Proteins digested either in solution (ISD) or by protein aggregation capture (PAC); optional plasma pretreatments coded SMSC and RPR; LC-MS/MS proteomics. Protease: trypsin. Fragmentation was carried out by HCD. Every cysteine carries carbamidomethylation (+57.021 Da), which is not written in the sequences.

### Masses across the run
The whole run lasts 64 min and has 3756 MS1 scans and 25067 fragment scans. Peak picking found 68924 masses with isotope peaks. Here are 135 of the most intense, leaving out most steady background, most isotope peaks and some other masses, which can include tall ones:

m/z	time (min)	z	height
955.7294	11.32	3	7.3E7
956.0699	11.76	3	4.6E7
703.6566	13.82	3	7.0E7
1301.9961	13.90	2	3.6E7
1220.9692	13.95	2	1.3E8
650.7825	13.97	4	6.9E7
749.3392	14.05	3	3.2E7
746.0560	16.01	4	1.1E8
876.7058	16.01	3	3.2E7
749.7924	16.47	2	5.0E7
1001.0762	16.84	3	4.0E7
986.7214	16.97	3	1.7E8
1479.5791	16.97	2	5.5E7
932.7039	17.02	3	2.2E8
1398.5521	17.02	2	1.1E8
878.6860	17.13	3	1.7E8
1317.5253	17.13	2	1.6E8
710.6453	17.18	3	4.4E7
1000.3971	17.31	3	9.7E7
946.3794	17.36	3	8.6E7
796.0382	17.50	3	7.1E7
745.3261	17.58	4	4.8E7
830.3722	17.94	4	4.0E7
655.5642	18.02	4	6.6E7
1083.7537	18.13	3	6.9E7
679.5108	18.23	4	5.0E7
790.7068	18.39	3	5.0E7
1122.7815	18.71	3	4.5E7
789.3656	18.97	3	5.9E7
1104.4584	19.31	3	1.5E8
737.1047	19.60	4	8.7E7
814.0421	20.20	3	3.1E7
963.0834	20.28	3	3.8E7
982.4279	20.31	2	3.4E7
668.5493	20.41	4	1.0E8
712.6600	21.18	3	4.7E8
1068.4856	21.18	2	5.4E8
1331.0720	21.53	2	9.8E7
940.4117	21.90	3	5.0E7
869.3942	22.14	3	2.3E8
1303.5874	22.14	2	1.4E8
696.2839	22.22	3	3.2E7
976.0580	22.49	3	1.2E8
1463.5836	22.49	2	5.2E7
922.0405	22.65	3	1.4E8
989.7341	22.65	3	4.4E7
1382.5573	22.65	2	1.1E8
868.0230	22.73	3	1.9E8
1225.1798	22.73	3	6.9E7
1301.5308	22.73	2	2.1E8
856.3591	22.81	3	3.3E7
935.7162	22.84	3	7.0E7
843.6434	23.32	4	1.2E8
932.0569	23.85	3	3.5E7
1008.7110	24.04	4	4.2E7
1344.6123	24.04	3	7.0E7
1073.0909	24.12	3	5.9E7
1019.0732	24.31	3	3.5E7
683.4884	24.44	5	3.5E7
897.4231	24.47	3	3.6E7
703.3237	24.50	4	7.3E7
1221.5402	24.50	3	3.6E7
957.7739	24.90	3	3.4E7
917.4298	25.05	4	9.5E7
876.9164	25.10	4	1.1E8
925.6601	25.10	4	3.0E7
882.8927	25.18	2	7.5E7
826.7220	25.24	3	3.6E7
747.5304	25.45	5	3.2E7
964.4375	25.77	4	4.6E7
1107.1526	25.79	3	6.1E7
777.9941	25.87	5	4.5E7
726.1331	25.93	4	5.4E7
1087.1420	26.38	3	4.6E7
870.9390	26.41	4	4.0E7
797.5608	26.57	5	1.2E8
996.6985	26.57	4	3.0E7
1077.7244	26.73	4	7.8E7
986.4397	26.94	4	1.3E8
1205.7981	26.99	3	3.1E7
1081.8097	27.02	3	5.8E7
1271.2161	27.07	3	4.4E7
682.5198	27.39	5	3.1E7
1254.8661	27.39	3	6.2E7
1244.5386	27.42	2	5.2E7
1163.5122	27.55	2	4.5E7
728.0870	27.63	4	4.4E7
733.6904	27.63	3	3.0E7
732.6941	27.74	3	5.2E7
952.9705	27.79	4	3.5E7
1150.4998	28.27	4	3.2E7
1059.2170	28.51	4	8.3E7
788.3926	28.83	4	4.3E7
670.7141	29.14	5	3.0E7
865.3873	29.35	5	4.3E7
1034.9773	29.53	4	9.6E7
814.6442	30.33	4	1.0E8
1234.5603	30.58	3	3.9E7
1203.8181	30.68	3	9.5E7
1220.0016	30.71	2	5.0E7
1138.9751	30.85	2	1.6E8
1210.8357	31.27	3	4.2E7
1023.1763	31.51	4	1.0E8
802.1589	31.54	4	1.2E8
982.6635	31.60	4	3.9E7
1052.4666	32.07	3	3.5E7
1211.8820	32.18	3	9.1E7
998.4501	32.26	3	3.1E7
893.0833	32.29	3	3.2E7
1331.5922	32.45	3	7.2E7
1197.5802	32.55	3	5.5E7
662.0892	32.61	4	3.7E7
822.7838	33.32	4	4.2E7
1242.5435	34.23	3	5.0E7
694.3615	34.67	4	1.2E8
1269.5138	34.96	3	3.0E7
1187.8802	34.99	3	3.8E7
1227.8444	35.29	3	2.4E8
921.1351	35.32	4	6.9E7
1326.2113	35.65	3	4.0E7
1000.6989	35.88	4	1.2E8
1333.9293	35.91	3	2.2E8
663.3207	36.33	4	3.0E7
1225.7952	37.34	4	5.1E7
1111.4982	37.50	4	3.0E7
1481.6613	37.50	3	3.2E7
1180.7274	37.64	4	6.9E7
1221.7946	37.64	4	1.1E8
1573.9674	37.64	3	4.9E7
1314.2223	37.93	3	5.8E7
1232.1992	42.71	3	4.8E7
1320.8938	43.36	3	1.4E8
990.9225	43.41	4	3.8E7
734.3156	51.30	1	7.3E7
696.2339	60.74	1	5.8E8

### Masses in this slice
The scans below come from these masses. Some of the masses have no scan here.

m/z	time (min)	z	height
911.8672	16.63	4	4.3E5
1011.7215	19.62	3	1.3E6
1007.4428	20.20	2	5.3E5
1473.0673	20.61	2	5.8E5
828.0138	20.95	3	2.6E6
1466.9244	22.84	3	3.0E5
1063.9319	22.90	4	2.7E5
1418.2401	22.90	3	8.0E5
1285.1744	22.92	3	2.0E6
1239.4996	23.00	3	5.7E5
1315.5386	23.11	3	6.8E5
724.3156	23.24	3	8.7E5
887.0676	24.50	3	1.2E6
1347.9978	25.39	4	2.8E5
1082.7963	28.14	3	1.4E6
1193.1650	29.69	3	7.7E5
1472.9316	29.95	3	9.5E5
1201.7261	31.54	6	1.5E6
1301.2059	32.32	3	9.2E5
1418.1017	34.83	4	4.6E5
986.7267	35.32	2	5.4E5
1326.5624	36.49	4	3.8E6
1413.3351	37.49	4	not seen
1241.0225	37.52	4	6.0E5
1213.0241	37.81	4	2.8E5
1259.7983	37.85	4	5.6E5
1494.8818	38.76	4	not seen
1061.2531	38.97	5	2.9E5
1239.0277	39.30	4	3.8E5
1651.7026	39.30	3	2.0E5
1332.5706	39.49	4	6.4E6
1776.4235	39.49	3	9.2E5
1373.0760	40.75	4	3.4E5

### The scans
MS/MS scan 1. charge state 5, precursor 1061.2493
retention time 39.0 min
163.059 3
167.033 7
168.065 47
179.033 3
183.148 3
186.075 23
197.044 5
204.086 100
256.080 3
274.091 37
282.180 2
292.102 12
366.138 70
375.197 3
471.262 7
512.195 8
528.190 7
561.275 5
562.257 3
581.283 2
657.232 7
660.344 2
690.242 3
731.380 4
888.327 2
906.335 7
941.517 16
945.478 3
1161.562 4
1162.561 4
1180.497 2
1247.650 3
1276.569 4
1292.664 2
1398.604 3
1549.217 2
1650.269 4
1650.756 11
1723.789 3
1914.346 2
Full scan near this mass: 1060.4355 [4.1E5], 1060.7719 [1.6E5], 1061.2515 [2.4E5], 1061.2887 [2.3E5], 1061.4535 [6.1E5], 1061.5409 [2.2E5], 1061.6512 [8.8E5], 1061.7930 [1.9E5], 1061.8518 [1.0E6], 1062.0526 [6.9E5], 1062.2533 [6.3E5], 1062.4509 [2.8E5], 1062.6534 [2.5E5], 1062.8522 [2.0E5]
ID: no reliable match

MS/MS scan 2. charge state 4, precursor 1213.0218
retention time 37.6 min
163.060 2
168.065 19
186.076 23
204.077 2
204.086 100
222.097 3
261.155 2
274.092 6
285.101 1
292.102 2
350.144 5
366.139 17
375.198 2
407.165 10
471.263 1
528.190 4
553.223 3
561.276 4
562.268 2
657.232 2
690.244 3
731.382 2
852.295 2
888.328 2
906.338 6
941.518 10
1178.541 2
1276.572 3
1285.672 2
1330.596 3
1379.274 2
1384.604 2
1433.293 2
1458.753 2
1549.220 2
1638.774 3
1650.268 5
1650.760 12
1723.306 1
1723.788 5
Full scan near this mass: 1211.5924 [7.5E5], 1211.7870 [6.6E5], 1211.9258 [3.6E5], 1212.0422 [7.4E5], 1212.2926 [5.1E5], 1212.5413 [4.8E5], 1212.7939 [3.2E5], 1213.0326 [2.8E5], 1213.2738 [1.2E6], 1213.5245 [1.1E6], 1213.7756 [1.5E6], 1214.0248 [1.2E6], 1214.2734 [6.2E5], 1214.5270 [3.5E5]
ID: no reliable match

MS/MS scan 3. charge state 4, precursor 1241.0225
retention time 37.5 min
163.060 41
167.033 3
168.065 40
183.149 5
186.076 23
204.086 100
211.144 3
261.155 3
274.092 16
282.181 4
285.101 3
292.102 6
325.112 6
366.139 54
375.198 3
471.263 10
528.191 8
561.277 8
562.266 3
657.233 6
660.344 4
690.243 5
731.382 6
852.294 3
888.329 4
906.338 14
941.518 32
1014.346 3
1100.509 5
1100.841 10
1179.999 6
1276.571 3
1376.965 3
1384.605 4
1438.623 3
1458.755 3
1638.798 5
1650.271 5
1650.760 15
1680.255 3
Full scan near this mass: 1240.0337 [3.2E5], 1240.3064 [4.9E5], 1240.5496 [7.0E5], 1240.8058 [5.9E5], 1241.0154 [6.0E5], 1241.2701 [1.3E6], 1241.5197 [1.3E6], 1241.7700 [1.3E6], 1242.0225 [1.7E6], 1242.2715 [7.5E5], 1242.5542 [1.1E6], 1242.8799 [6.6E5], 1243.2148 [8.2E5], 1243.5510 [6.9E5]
ID: none found

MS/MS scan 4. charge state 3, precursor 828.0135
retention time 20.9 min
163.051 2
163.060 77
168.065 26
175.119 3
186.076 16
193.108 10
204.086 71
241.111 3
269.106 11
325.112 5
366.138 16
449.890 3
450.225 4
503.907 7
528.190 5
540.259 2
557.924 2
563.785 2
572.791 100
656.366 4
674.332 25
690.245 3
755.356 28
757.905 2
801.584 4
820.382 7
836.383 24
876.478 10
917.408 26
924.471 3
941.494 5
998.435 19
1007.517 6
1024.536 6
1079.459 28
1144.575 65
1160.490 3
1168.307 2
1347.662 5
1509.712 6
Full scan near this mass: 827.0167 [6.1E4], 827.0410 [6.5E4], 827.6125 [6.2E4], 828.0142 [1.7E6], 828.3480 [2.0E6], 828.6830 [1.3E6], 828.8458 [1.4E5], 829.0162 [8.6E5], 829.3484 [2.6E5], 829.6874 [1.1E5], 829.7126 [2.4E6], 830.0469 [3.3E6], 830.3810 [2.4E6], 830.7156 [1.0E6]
ID: HMSLALN(HexNAc2Hex7)R [0.90]
Ions assigned: HexNAc-2H2O 168.065; y1+ 175.119; HexNAc-H2O 186.076; HexNAc 204.086; a2+ 241.111; b2+ 269.106; HexHexNAc 366.138; Y2+++ 449.890; Y2+++ isotope 450.225; Y3+++ 503.907; Hex2HexNAc 528.190; b5+ 540.259; Y4+++ 557.924; Y1++ 572.791; y6-NH3+ 656.366; Y2++ 674.332; Y3++ 755.356; Y4++ 836.383; Y5++ 917.408; Y0+ 941.494; Y1+ 1144.575; Y2+ 1347.662; Y3+ 1509.712

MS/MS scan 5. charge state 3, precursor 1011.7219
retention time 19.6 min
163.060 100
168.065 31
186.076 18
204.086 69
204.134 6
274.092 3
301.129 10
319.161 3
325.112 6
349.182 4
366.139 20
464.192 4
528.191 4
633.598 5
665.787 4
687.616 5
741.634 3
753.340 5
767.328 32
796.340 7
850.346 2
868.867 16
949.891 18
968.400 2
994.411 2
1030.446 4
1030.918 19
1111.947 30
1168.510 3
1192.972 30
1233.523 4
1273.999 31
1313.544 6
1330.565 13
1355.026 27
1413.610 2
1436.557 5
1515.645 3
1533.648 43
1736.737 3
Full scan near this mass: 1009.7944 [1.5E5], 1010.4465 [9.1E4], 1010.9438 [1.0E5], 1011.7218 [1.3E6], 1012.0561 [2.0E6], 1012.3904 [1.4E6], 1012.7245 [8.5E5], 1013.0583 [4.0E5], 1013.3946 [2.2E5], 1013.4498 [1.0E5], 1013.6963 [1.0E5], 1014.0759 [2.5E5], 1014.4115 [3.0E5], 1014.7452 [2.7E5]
ID: YHYNGTFEDGK, glycosylated (about 1703 Da of glycan, composition uncertain) [0.90]
Ions assigned: HexNAc-2H2O 168.065; HexNAc-H2O 186.076; HexNAc 204.086; y2+ 204.134; b2+ 301.129; y3+ 319.161; HexHexNAc 366.139; b3+ 464.192; Hex2HexNAc 528.191; Y3+++ 633.598; Y0++ 665.787; Y4+++ 687.616; Y5+++ 741.634; y7+ 753.340; Y1++ 767.328; Y2++ 868.867; Y3++ 949.891; b8-H2O+ 994.411; y9+ 1030.446; Y4++ 1030.918; Y5++ 1111.947; Y0+ 1330.565; Y1+ 1533.648; Y2+ 1736.737

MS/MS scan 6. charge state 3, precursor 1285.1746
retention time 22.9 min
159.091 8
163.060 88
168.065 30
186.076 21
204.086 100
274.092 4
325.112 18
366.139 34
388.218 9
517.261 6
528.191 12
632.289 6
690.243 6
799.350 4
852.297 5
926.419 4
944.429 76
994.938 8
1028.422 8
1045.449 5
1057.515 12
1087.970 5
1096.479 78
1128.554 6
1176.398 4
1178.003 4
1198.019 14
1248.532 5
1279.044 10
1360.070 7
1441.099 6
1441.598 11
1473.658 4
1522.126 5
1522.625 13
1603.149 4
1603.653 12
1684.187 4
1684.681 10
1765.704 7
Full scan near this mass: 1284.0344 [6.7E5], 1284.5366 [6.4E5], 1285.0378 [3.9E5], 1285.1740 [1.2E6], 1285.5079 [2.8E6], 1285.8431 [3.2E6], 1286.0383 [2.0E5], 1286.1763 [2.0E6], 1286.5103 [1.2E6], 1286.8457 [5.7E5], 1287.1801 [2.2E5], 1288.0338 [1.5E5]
ID: WNNTGCQALPSQDEGPSK plus an N-glycan near 1865 Da; its composition is open [0.90]
Ions assigned: imm W 159.091; HexNAc-2H2O 168.065; HexNAc-H2O 186.076; HexNAc 204.086; HexHexNAc 366.139; y4+ 388.218; y5+ 517.261; Hex2HexNAc 528.191; y6+ 632.289; y9-H2O+ 926.419; y9+ 944.429; Y0++ 994.938; b9-NH3+ 1028.422; b9+ 1045.449; y10+ 1057.515; Y1++ 1096.479; y11+ 1128.554; Y2++ 1198.019; Y3++ 1279.044; Y4++ 1360.070; Y5++ 1441.099; Y5++ isotope 1441.598; y14+ 1473.658

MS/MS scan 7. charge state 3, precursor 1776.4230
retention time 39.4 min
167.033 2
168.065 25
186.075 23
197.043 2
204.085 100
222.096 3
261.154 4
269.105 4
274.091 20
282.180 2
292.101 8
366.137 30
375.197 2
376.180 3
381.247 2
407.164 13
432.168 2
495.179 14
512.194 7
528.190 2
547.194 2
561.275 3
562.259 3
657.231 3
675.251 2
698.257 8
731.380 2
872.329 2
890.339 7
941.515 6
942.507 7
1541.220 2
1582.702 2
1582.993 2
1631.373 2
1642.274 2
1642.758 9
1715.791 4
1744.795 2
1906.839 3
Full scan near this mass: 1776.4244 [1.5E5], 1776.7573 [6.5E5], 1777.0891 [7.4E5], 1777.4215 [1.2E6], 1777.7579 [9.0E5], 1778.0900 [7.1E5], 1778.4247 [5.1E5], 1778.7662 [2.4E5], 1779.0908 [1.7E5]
ID: unassigned

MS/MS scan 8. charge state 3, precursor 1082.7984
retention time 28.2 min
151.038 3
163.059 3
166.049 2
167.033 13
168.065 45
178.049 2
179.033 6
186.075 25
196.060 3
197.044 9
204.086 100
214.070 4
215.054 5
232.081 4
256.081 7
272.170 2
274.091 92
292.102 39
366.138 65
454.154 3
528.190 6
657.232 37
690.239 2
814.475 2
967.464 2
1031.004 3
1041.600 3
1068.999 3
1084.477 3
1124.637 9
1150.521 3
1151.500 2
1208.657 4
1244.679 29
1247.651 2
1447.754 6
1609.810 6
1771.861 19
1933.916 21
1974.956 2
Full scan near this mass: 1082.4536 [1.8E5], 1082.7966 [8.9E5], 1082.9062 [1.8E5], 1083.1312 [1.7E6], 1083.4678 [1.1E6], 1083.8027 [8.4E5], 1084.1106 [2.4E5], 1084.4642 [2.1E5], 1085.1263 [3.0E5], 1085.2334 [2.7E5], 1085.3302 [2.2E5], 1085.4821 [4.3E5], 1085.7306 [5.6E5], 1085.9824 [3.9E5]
ID: N(HexNAc4Hex5NeuAc2)ITIVTGAPR [0.90]
Ions assigned: HexNAc-2H2O 168.065; HexNAc-H2O 186.075; HexNAc 204.086; y2+ 272.170; NeuAc-H2O 274.091; NeuAc 292.102; HexHexNAc 366.138; Hex2HexNAc 528.190; HexHexNAcNeuAc 657.232; y8+ 814.475; Y5++ 967.464; Y0+ 1041.600; Y1+ 1244.679; Y2+ 1447.754; Y3+ 1609.810; Y4+ 1771.861; Y5+ 1933.916

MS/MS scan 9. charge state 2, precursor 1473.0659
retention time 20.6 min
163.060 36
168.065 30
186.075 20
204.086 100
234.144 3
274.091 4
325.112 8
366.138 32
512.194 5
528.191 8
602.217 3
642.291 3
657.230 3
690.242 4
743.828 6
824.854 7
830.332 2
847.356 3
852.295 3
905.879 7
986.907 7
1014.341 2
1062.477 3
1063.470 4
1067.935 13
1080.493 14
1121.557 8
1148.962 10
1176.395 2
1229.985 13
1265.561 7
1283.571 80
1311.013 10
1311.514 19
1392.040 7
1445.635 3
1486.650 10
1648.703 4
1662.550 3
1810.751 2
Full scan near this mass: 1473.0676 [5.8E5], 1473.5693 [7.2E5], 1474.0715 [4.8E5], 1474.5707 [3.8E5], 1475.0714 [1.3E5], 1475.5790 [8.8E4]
ID: unknown

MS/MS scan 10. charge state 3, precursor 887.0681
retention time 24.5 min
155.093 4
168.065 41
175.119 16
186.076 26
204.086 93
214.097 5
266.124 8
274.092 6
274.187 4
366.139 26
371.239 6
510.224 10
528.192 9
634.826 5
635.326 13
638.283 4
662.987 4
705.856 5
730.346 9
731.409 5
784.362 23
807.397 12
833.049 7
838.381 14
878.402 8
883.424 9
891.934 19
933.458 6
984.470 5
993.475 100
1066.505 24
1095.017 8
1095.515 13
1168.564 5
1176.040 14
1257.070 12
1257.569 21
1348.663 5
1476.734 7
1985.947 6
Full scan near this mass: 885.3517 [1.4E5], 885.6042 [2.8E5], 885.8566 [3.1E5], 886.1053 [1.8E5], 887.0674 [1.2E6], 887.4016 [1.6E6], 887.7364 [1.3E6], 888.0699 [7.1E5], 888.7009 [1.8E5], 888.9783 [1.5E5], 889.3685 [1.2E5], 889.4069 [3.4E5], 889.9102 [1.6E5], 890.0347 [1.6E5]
ID: WWHQQTN(HexNAc2Hex2Fuc1)ATQEVVR [0.90]
Ions assigned: HexNAc-2H2O 168.065; y1+ 175.119; HexNAc-H2O 186.076; HexNAc 204.086; int. HQ 266.124; y2+ 274.187; HexHexNAc 366.139; b3+ 510.224; Hex2HexNAc 528.192; b4+ 638.283; y12++ 705.856; Y2+++ 730.346; y6+ 731.409; Y3+++ 784.362; Y4+++ 838.381; Y0++ 891.934; Y1++ 993.475; Y1+Fuc++ 1066.505; Y2++ 1095.017; Y2++ isotope 1095.515; Y3++ 1176.040; Y4++ 1257.070; Y4++ isotope 1257.569; Y1+ 1985.947

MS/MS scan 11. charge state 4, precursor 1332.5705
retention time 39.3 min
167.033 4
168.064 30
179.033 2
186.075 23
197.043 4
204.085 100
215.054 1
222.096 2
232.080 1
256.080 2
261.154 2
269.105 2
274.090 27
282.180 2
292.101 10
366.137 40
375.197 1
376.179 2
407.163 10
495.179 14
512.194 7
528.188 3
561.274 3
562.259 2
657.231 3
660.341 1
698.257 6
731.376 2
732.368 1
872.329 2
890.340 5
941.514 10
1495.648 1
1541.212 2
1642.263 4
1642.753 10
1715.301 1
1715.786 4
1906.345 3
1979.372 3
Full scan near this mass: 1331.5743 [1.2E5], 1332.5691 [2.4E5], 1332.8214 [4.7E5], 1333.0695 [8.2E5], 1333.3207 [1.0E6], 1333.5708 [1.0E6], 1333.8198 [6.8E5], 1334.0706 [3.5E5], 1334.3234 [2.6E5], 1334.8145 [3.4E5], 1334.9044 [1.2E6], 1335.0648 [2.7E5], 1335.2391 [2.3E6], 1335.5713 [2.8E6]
ID: unknown

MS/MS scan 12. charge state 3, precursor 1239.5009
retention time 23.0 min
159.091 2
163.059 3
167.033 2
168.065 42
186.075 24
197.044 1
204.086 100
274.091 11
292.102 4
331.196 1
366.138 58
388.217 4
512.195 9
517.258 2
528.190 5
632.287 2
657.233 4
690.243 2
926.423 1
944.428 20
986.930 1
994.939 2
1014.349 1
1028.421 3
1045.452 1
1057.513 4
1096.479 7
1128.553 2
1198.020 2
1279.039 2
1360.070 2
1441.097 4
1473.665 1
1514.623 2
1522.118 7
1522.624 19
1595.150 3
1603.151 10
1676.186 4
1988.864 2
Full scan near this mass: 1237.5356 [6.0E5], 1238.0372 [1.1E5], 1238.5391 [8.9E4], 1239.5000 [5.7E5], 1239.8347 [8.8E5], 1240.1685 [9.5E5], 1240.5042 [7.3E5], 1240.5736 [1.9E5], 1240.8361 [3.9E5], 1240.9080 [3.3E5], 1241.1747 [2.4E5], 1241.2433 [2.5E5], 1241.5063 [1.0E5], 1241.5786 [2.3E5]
ID: WNNTGCQALPSQDEGPSK plus an N-glycan near 1728 Da; its composition is open [0.90]
Ions assigned: imm W 159.091; HexNAc-2H2O 168.065; HexNAc-H2O 186.075; HexNAc 204.086; y3+ 331.196; HexHexNAc 366.138; y4+ 388.217; HexHexNAcFuc 512.195; y5+ 517.258; Hex2HexNAc 528.190; y6+ 632.287; y9-H2O+ 926.423; y9+ 944.428; Y0++ 994.939; b9-NH3+ 1028.421; b9+ 1045.452; y10+ 1057.513; Y1++ 1096.479; y11+ 1128.553; Y2++ 1198.020; Y3++ 1279.039; Y4++ 1360.070; Y5++ 1441.097; y14+ 1473.665; Y0+ 1988.864

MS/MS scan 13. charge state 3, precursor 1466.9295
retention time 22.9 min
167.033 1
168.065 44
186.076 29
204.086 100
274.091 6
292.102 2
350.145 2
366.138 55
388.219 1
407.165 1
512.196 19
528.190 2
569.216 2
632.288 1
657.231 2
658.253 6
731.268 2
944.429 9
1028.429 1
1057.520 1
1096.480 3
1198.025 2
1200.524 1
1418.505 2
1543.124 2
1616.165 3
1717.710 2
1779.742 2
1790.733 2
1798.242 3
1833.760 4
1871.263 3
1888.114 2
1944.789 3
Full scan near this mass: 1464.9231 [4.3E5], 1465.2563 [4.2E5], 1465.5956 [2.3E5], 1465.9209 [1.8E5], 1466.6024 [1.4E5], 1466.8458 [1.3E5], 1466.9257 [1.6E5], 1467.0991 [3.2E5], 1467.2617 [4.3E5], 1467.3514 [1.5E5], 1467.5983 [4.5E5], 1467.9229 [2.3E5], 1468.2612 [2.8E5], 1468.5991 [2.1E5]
ID: WNNTGCQALPSQDEGPSK with an N-glycan of about 2409 Da, composition not settled, taking the precursor as the M+1 isotope peak [0.90]
Ions assigned: HexNAc-2H2O 168.065; HexNAc-H2O 186.076; HexNAc 204.086; NeuAc-H2O 274.091; NeuAc 292.102; HexHexNAc 366.138; y4+ 388.219; HexHexNAcFuc 512.196; Hex2HexNAc 528.190; y6+ 632.288; HexHexNAcNeuAc 657.231; y9+ 944.429; b9-NH3+ 1028.429; y10+ 1057.520; Y1++ 1096.480; Y2++ 1198.025

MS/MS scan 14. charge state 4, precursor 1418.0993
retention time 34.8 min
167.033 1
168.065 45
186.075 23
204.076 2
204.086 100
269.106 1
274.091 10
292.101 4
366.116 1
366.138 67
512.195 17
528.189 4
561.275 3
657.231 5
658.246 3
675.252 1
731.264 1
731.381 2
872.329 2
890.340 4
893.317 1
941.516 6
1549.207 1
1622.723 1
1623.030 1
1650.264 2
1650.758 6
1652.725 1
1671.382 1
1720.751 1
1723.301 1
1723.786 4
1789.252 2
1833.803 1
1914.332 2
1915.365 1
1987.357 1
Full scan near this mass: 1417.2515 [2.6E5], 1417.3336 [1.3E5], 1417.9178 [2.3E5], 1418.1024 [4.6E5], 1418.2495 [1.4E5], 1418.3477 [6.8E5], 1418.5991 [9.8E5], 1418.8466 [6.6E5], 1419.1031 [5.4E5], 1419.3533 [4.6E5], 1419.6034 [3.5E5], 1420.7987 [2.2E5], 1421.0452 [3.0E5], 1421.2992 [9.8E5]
ID: not identified

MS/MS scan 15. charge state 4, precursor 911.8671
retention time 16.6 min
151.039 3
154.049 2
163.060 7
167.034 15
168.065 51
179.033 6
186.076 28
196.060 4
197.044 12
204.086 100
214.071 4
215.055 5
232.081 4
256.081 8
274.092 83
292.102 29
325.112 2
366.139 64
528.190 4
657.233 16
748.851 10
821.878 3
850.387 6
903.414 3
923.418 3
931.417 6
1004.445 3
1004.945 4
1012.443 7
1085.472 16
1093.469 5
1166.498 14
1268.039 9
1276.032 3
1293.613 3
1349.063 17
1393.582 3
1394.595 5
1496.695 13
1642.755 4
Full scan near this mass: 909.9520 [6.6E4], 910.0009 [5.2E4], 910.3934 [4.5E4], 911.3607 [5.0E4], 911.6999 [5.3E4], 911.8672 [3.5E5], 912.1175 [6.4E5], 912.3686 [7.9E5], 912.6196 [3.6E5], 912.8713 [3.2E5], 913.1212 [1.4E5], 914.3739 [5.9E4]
ID: unidentified

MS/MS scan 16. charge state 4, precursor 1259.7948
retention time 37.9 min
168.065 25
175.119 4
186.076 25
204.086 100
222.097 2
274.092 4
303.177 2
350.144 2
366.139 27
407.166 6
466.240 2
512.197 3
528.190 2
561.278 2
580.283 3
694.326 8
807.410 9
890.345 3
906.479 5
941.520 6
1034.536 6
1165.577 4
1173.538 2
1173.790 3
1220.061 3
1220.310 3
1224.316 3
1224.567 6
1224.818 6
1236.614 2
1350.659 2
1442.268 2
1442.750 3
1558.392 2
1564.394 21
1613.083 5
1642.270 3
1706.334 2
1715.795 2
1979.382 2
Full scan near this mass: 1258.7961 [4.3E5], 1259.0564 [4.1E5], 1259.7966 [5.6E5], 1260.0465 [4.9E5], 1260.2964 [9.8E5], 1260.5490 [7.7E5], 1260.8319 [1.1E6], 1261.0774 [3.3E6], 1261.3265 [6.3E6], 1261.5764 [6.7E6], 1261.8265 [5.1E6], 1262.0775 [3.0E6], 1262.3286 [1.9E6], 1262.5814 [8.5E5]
ID: none found

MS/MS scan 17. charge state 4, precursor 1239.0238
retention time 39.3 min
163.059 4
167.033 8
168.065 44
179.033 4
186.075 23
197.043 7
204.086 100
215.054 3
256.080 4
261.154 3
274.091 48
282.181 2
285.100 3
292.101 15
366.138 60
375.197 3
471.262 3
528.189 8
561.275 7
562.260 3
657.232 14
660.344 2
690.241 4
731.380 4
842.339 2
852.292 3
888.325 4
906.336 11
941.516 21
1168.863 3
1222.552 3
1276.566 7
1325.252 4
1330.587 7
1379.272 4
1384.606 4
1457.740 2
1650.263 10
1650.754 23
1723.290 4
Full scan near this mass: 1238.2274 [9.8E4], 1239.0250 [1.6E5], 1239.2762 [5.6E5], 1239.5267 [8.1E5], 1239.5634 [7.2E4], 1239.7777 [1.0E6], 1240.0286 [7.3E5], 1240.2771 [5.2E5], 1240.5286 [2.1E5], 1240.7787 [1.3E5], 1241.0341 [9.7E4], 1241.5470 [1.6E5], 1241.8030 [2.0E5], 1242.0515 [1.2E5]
ID: M(ox)HYDQSQPPYYN(HexNAc3Hex5Fuc1NeuAc1)VTAMNVPIAVWNGGK [0.90]
Ions assigned: HexNAc-2H2O 168.065; HexNAc-H2O 186.075; HexNAc 204.086; y3+ 261.154; NeuAc-H2O 274.091; int. PIA 282.181; b2+ 285.100; NeuAc 292.101; HexHexNAc 366.138; y4+ 375.197; y9++ 471.262; Hex2HexNAc 528.189; y5+ 561.275; HexHexNAcNeuAc 657.232; y6+ 660.344; y7+ 731.380; b7-CH4SO+ 842.339; b7-H2O+ 888.325; b7+ 906.336; y9+ 941.516; y14+ 1457.740; Y1++ 1650.263; Y1++ isotope 1650.754; Y1+Fuc++ 1723.290

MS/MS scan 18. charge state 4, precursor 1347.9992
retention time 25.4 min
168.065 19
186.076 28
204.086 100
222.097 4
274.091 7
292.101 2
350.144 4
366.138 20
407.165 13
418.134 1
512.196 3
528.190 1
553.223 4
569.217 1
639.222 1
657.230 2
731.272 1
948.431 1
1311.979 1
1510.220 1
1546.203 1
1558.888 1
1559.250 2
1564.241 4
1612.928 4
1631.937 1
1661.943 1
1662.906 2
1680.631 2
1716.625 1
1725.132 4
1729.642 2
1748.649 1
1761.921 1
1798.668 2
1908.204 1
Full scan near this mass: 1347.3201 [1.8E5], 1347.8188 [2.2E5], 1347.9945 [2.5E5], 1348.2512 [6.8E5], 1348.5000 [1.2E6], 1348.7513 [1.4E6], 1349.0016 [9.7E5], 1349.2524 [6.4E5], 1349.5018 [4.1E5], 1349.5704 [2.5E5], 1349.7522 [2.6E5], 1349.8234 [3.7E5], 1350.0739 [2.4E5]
ID: no reliable match

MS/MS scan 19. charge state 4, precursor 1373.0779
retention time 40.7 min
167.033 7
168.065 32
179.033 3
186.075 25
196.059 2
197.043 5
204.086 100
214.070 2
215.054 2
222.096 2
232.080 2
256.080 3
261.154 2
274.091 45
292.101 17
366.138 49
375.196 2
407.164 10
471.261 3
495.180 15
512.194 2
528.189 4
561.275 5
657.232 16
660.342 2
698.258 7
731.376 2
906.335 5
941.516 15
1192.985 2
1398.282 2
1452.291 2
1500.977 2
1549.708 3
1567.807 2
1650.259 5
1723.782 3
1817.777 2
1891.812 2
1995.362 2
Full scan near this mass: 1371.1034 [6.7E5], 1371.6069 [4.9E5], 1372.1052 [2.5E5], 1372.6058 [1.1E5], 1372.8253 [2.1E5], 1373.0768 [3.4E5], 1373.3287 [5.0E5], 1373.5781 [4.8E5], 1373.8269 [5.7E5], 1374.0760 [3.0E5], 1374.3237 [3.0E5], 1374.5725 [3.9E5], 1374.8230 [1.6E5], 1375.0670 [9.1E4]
ID: no peptide assigned

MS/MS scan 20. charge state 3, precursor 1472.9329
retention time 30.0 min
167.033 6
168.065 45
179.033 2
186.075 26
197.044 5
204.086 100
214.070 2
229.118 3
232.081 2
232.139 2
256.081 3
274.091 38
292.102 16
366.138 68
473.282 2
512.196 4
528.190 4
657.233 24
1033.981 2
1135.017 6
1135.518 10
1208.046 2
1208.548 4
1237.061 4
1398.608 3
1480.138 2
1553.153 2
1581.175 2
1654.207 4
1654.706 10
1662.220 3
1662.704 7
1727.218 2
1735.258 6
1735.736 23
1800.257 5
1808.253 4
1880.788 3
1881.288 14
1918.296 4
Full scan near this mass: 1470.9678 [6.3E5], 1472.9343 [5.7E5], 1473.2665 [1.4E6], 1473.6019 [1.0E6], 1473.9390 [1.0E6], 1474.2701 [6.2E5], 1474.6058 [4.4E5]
ID: no confident match

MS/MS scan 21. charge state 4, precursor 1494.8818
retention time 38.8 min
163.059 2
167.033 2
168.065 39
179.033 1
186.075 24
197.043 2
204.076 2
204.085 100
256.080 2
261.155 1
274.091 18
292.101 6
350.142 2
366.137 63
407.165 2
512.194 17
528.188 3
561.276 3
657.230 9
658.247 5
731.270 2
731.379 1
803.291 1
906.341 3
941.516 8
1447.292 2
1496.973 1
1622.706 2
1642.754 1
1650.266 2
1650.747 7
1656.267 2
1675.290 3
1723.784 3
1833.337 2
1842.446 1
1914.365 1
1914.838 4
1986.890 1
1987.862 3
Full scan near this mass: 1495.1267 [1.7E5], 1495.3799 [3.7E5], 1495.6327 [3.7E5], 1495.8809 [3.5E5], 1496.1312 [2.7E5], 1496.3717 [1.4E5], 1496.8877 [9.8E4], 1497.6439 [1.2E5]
ID: no confident match

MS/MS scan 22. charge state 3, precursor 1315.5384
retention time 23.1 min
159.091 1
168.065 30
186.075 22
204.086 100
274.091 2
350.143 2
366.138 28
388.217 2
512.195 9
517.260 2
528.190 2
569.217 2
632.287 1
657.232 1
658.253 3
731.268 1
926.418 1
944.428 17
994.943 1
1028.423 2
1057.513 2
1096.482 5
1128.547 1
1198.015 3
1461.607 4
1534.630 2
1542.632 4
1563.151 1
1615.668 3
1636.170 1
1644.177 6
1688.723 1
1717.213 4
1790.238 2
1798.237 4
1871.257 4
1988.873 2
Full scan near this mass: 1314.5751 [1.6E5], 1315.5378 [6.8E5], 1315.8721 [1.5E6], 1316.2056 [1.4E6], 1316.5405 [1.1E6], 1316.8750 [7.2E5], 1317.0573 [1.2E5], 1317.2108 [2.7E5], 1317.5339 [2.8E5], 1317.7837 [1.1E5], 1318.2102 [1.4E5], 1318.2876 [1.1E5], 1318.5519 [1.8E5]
ID: WNNTGCQALPSQDEGPSK, glycosylated (about 1956 Da of glycan, composition uncertain) [0.90]
Ions assigned: imm W 159.091; HexNAc-2H2O 168.065; HexNAc-H2O 186.075; HexNAc 204.086; HexHexNAc 366.138; y4+ 388.217; HexHexNAcFuc 512.195; y5+ 517.260; Hex2HexNAc 528.190; y6+ 632.287; y9-H2O+ 926.418; y9+ 944.428; Y0++ 994.943; b9-NH3+ 1028.423; y10+ 1057.513; Y1++ 1096.482; y11+ 1128.547; Y2++ 1198.015; Y0+ 1988.873

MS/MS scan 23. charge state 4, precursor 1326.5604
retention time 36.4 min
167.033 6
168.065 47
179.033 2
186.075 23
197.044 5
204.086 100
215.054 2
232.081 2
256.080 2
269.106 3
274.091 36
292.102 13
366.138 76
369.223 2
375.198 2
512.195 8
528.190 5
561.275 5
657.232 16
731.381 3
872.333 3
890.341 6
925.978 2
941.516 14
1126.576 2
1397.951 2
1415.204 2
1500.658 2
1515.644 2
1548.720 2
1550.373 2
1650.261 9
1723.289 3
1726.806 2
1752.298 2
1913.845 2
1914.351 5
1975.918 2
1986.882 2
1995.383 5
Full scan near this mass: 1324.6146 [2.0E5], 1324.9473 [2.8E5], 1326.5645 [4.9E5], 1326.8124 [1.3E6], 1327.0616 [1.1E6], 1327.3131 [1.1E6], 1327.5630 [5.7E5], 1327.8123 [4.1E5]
ID: MHYDQSQPPYYNVTAM(ox)NVPIAVWNGGK, glycosylated (about 2206 Da of glycan, composition uncertain), taking the precursor as the M+1 isotope peak [0.90]
Ions assigned: HexNAc-2H2O 168.065; HexNAc-H2O 186.075; HexNAc 204.086; b2+ 269.106; NeuAc-H2O 274.091; NeuAc 292.102; HexHexNAc 366.138; y4+ 375.198; HexHexNAcFuc 512.195; Hex2HexNAc 528.190; y5+ 561.275; HexHexNAcNeuAc 657.232; y7+ 731.381; b7-H2O+ 872.333; b7+ 890.341; y9+ 941.516; Y0++ 1548.720; Y1++ 1650.261; Y1+Fuc++ 1723.289; Y4++ 1913.845; Y4++ isotope 1914.351

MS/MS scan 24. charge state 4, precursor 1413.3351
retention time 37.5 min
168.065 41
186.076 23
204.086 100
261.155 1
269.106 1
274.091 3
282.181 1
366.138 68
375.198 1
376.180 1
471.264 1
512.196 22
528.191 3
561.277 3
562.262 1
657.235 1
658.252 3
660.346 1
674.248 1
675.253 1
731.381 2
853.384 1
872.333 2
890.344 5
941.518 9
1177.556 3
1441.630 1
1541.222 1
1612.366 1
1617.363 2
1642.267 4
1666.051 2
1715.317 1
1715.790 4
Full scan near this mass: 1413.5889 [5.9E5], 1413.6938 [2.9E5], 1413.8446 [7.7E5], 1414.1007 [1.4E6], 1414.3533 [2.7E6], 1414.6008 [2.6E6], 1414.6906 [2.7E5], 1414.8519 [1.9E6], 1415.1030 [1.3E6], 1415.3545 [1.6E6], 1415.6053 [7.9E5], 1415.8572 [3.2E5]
ID: unassigned

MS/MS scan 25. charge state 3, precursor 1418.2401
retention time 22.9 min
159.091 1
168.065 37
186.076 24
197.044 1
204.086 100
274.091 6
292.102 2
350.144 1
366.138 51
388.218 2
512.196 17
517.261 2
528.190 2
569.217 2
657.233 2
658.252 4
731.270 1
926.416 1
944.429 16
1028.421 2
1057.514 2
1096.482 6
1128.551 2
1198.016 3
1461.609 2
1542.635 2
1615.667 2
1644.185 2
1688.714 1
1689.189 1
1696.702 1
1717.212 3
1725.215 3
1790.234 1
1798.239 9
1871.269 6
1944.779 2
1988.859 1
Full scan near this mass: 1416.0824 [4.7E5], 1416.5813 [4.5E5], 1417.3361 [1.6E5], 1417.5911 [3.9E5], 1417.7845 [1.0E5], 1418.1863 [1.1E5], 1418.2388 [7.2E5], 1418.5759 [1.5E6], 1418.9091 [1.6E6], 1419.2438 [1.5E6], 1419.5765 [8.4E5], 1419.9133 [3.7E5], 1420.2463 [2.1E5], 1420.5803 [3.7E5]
ID: WN(HexNAc5Hex5Fuc1NeuAc1)NTGCQALPSQDEGPSK at M+1 [0.90]
Ions assigned: imm W 159.091; HexNAc-2H2O 168.065; HexNAc-H2O 186.076; HexNAc 204.086; NeuAc-H2O 274.091; NeuAc 292.102; HexHexNAc 366.138; y4+ 388.218; HexHexNAcFuc 512.196; y5+ 517.261; Hex2HexNAc 528.190; HexHexNAcNeuAc 657.233; y9-H2O+ 926.416; y9+ 944.429; b9-NH3+ 1028.421; y10+ 1057.514; Y1++ 1096.482; y11+ 1128.551; Y2++ 1198.016; Y0+ 1988.859

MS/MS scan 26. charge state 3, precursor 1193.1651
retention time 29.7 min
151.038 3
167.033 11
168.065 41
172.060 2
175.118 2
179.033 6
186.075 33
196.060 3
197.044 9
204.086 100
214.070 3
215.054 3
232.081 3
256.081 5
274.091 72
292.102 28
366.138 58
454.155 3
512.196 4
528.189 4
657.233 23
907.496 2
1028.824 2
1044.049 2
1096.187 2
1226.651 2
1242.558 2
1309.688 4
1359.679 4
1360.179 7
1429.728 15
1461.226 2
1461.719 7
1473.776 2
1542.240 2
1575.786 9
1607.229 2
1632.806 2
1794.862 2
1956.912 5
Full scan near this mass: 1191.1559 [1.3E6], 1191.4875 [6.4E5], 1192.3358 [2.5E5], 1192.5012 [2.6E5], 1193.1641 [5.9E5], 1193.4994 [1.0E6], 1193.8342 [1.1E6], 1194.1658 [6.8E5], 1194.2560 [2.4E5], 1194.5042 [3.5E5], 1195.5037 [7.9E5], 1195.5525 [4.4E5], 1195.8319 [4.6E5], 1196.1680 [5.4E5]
ID: unidentified

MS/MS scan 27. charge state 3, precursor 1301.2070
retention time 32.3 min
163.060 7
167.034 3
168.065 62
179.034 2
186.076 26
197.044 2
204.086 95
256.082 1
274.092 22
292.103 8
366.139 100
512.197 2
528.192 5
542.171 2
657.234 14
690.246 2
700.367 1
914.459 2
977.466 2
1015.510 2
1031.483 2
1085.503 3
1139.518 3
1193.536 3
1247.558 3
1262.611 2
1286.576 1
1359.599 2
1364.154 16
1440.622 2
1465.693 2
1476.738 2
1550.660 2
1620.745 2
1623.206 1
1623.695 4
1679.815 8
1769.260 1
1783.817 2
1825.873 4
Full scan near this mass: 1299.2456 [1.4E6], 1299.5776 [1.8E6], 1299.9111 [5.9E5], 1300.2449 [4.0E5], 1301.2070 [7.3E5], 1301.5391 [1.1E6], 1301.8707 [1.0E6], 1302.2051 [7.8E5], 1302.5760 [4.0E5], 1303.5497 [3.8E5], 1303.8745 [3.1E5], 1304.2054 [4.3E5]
ID: YAN(HexNAc5Hex6Fuc1NeuAc1)ITVDYLYNK [0.90]
Ions assigned: HexNAc-2H2O 168.065; HexNAc-H2O 186.076; HexNAc 204.086; NeuAc-H2O 274.092; NeuAc 292.103; HexHexNAc 366.139; HexHexNAcFuc 512.197; Hex2HexNAc 528.192; HexHexNAcNeuAc 657.234; y5+ 700.367; y7+ 914.459; y8+ 1015.510; Y0+ 1476.738; Y1+ 1679.815; Y1+Fuc+ 1825.873

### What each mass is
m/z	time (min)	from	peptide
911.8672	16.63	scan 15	unassigned
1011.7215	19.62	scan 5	YHYNGTFEDGK carrying about 1703 Da of N-glycan of unsettled composition
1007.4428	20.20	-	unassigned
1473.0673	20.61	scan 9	unassigned
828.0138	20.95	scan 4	HMSLALN(HexNAc2Hex7)R
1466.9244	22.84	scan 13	WNNTGCQALPSQDEGPSK, glycosylated (about 2409 Da of glycan, composition uncertain), taking the precursor as the M+1 isotope peak
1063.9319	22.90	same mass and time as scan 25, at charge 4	WN(HexNAc5Hex5Fuc1NeuAc1)NTGCQALPSQDEGPSK at M+1
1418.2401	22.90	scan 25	WN(HexNAc5Hex5Fuc1NeuAc1)NTGCQALPSQDEGPSK at M+1
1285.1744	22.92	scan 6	WNNTGCQALPSQDEGPSK plus an N-glycan near 1865 Da; its composition is open
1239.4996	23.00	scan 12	WNNTGCQALPSQDEGPSK plus an N-glycan near 1728 Da; its composition is open
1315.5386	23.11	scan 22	WNNTGCQALPSQDEGPSK with an N-glycan of about 1956 Da, composition not settled
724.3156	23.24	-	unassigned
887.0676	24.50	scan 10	WWHQQTN(HexNAc2Hex2Fuc1)ATQEVVR
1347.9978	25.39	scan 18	unassigned
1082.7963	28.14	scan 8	N(HexNAc4Hex5NeuAc2)ITIVTGAPR
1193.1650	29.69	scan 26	unassigned
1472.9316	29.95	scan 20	unassigned
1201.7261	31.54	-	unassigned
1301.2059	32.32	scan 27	YAN(HexNAc5Hex6Fuc1NeuAc1)ITVDYLYNK
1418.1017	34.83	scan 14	unassigned
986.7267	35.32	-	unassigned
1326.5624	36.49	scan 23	MHYDQSQPPYYNVTAM(ox)NVPIAVWNGGK with an N-glycan of about 2206 Da, composition not settled, taking the precursor as the M+1 isotope peak
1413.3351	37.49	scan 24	unassigned
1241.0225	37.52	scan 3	unassigned
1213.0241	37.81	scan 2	unassigned
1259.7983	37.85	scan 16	unassigned
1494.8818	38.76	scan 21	unassigned
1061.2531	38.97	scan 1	unassigned
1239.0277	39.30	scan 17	M(ox)HYDQSQPPYYN(HexNAc3Hex5Fuc1NeuAc1)VTAMNVPIAVWNGGK
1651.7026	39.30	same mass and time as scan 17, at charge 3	M(ox)HYDQSQPPYYN(HexNAc3Hex5Fuc1NeuAc1)VTAMNVPIAVWNGGK
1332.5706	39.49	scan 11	unassigned
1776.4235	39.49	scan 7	unassigned
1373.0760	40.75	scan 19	unassigned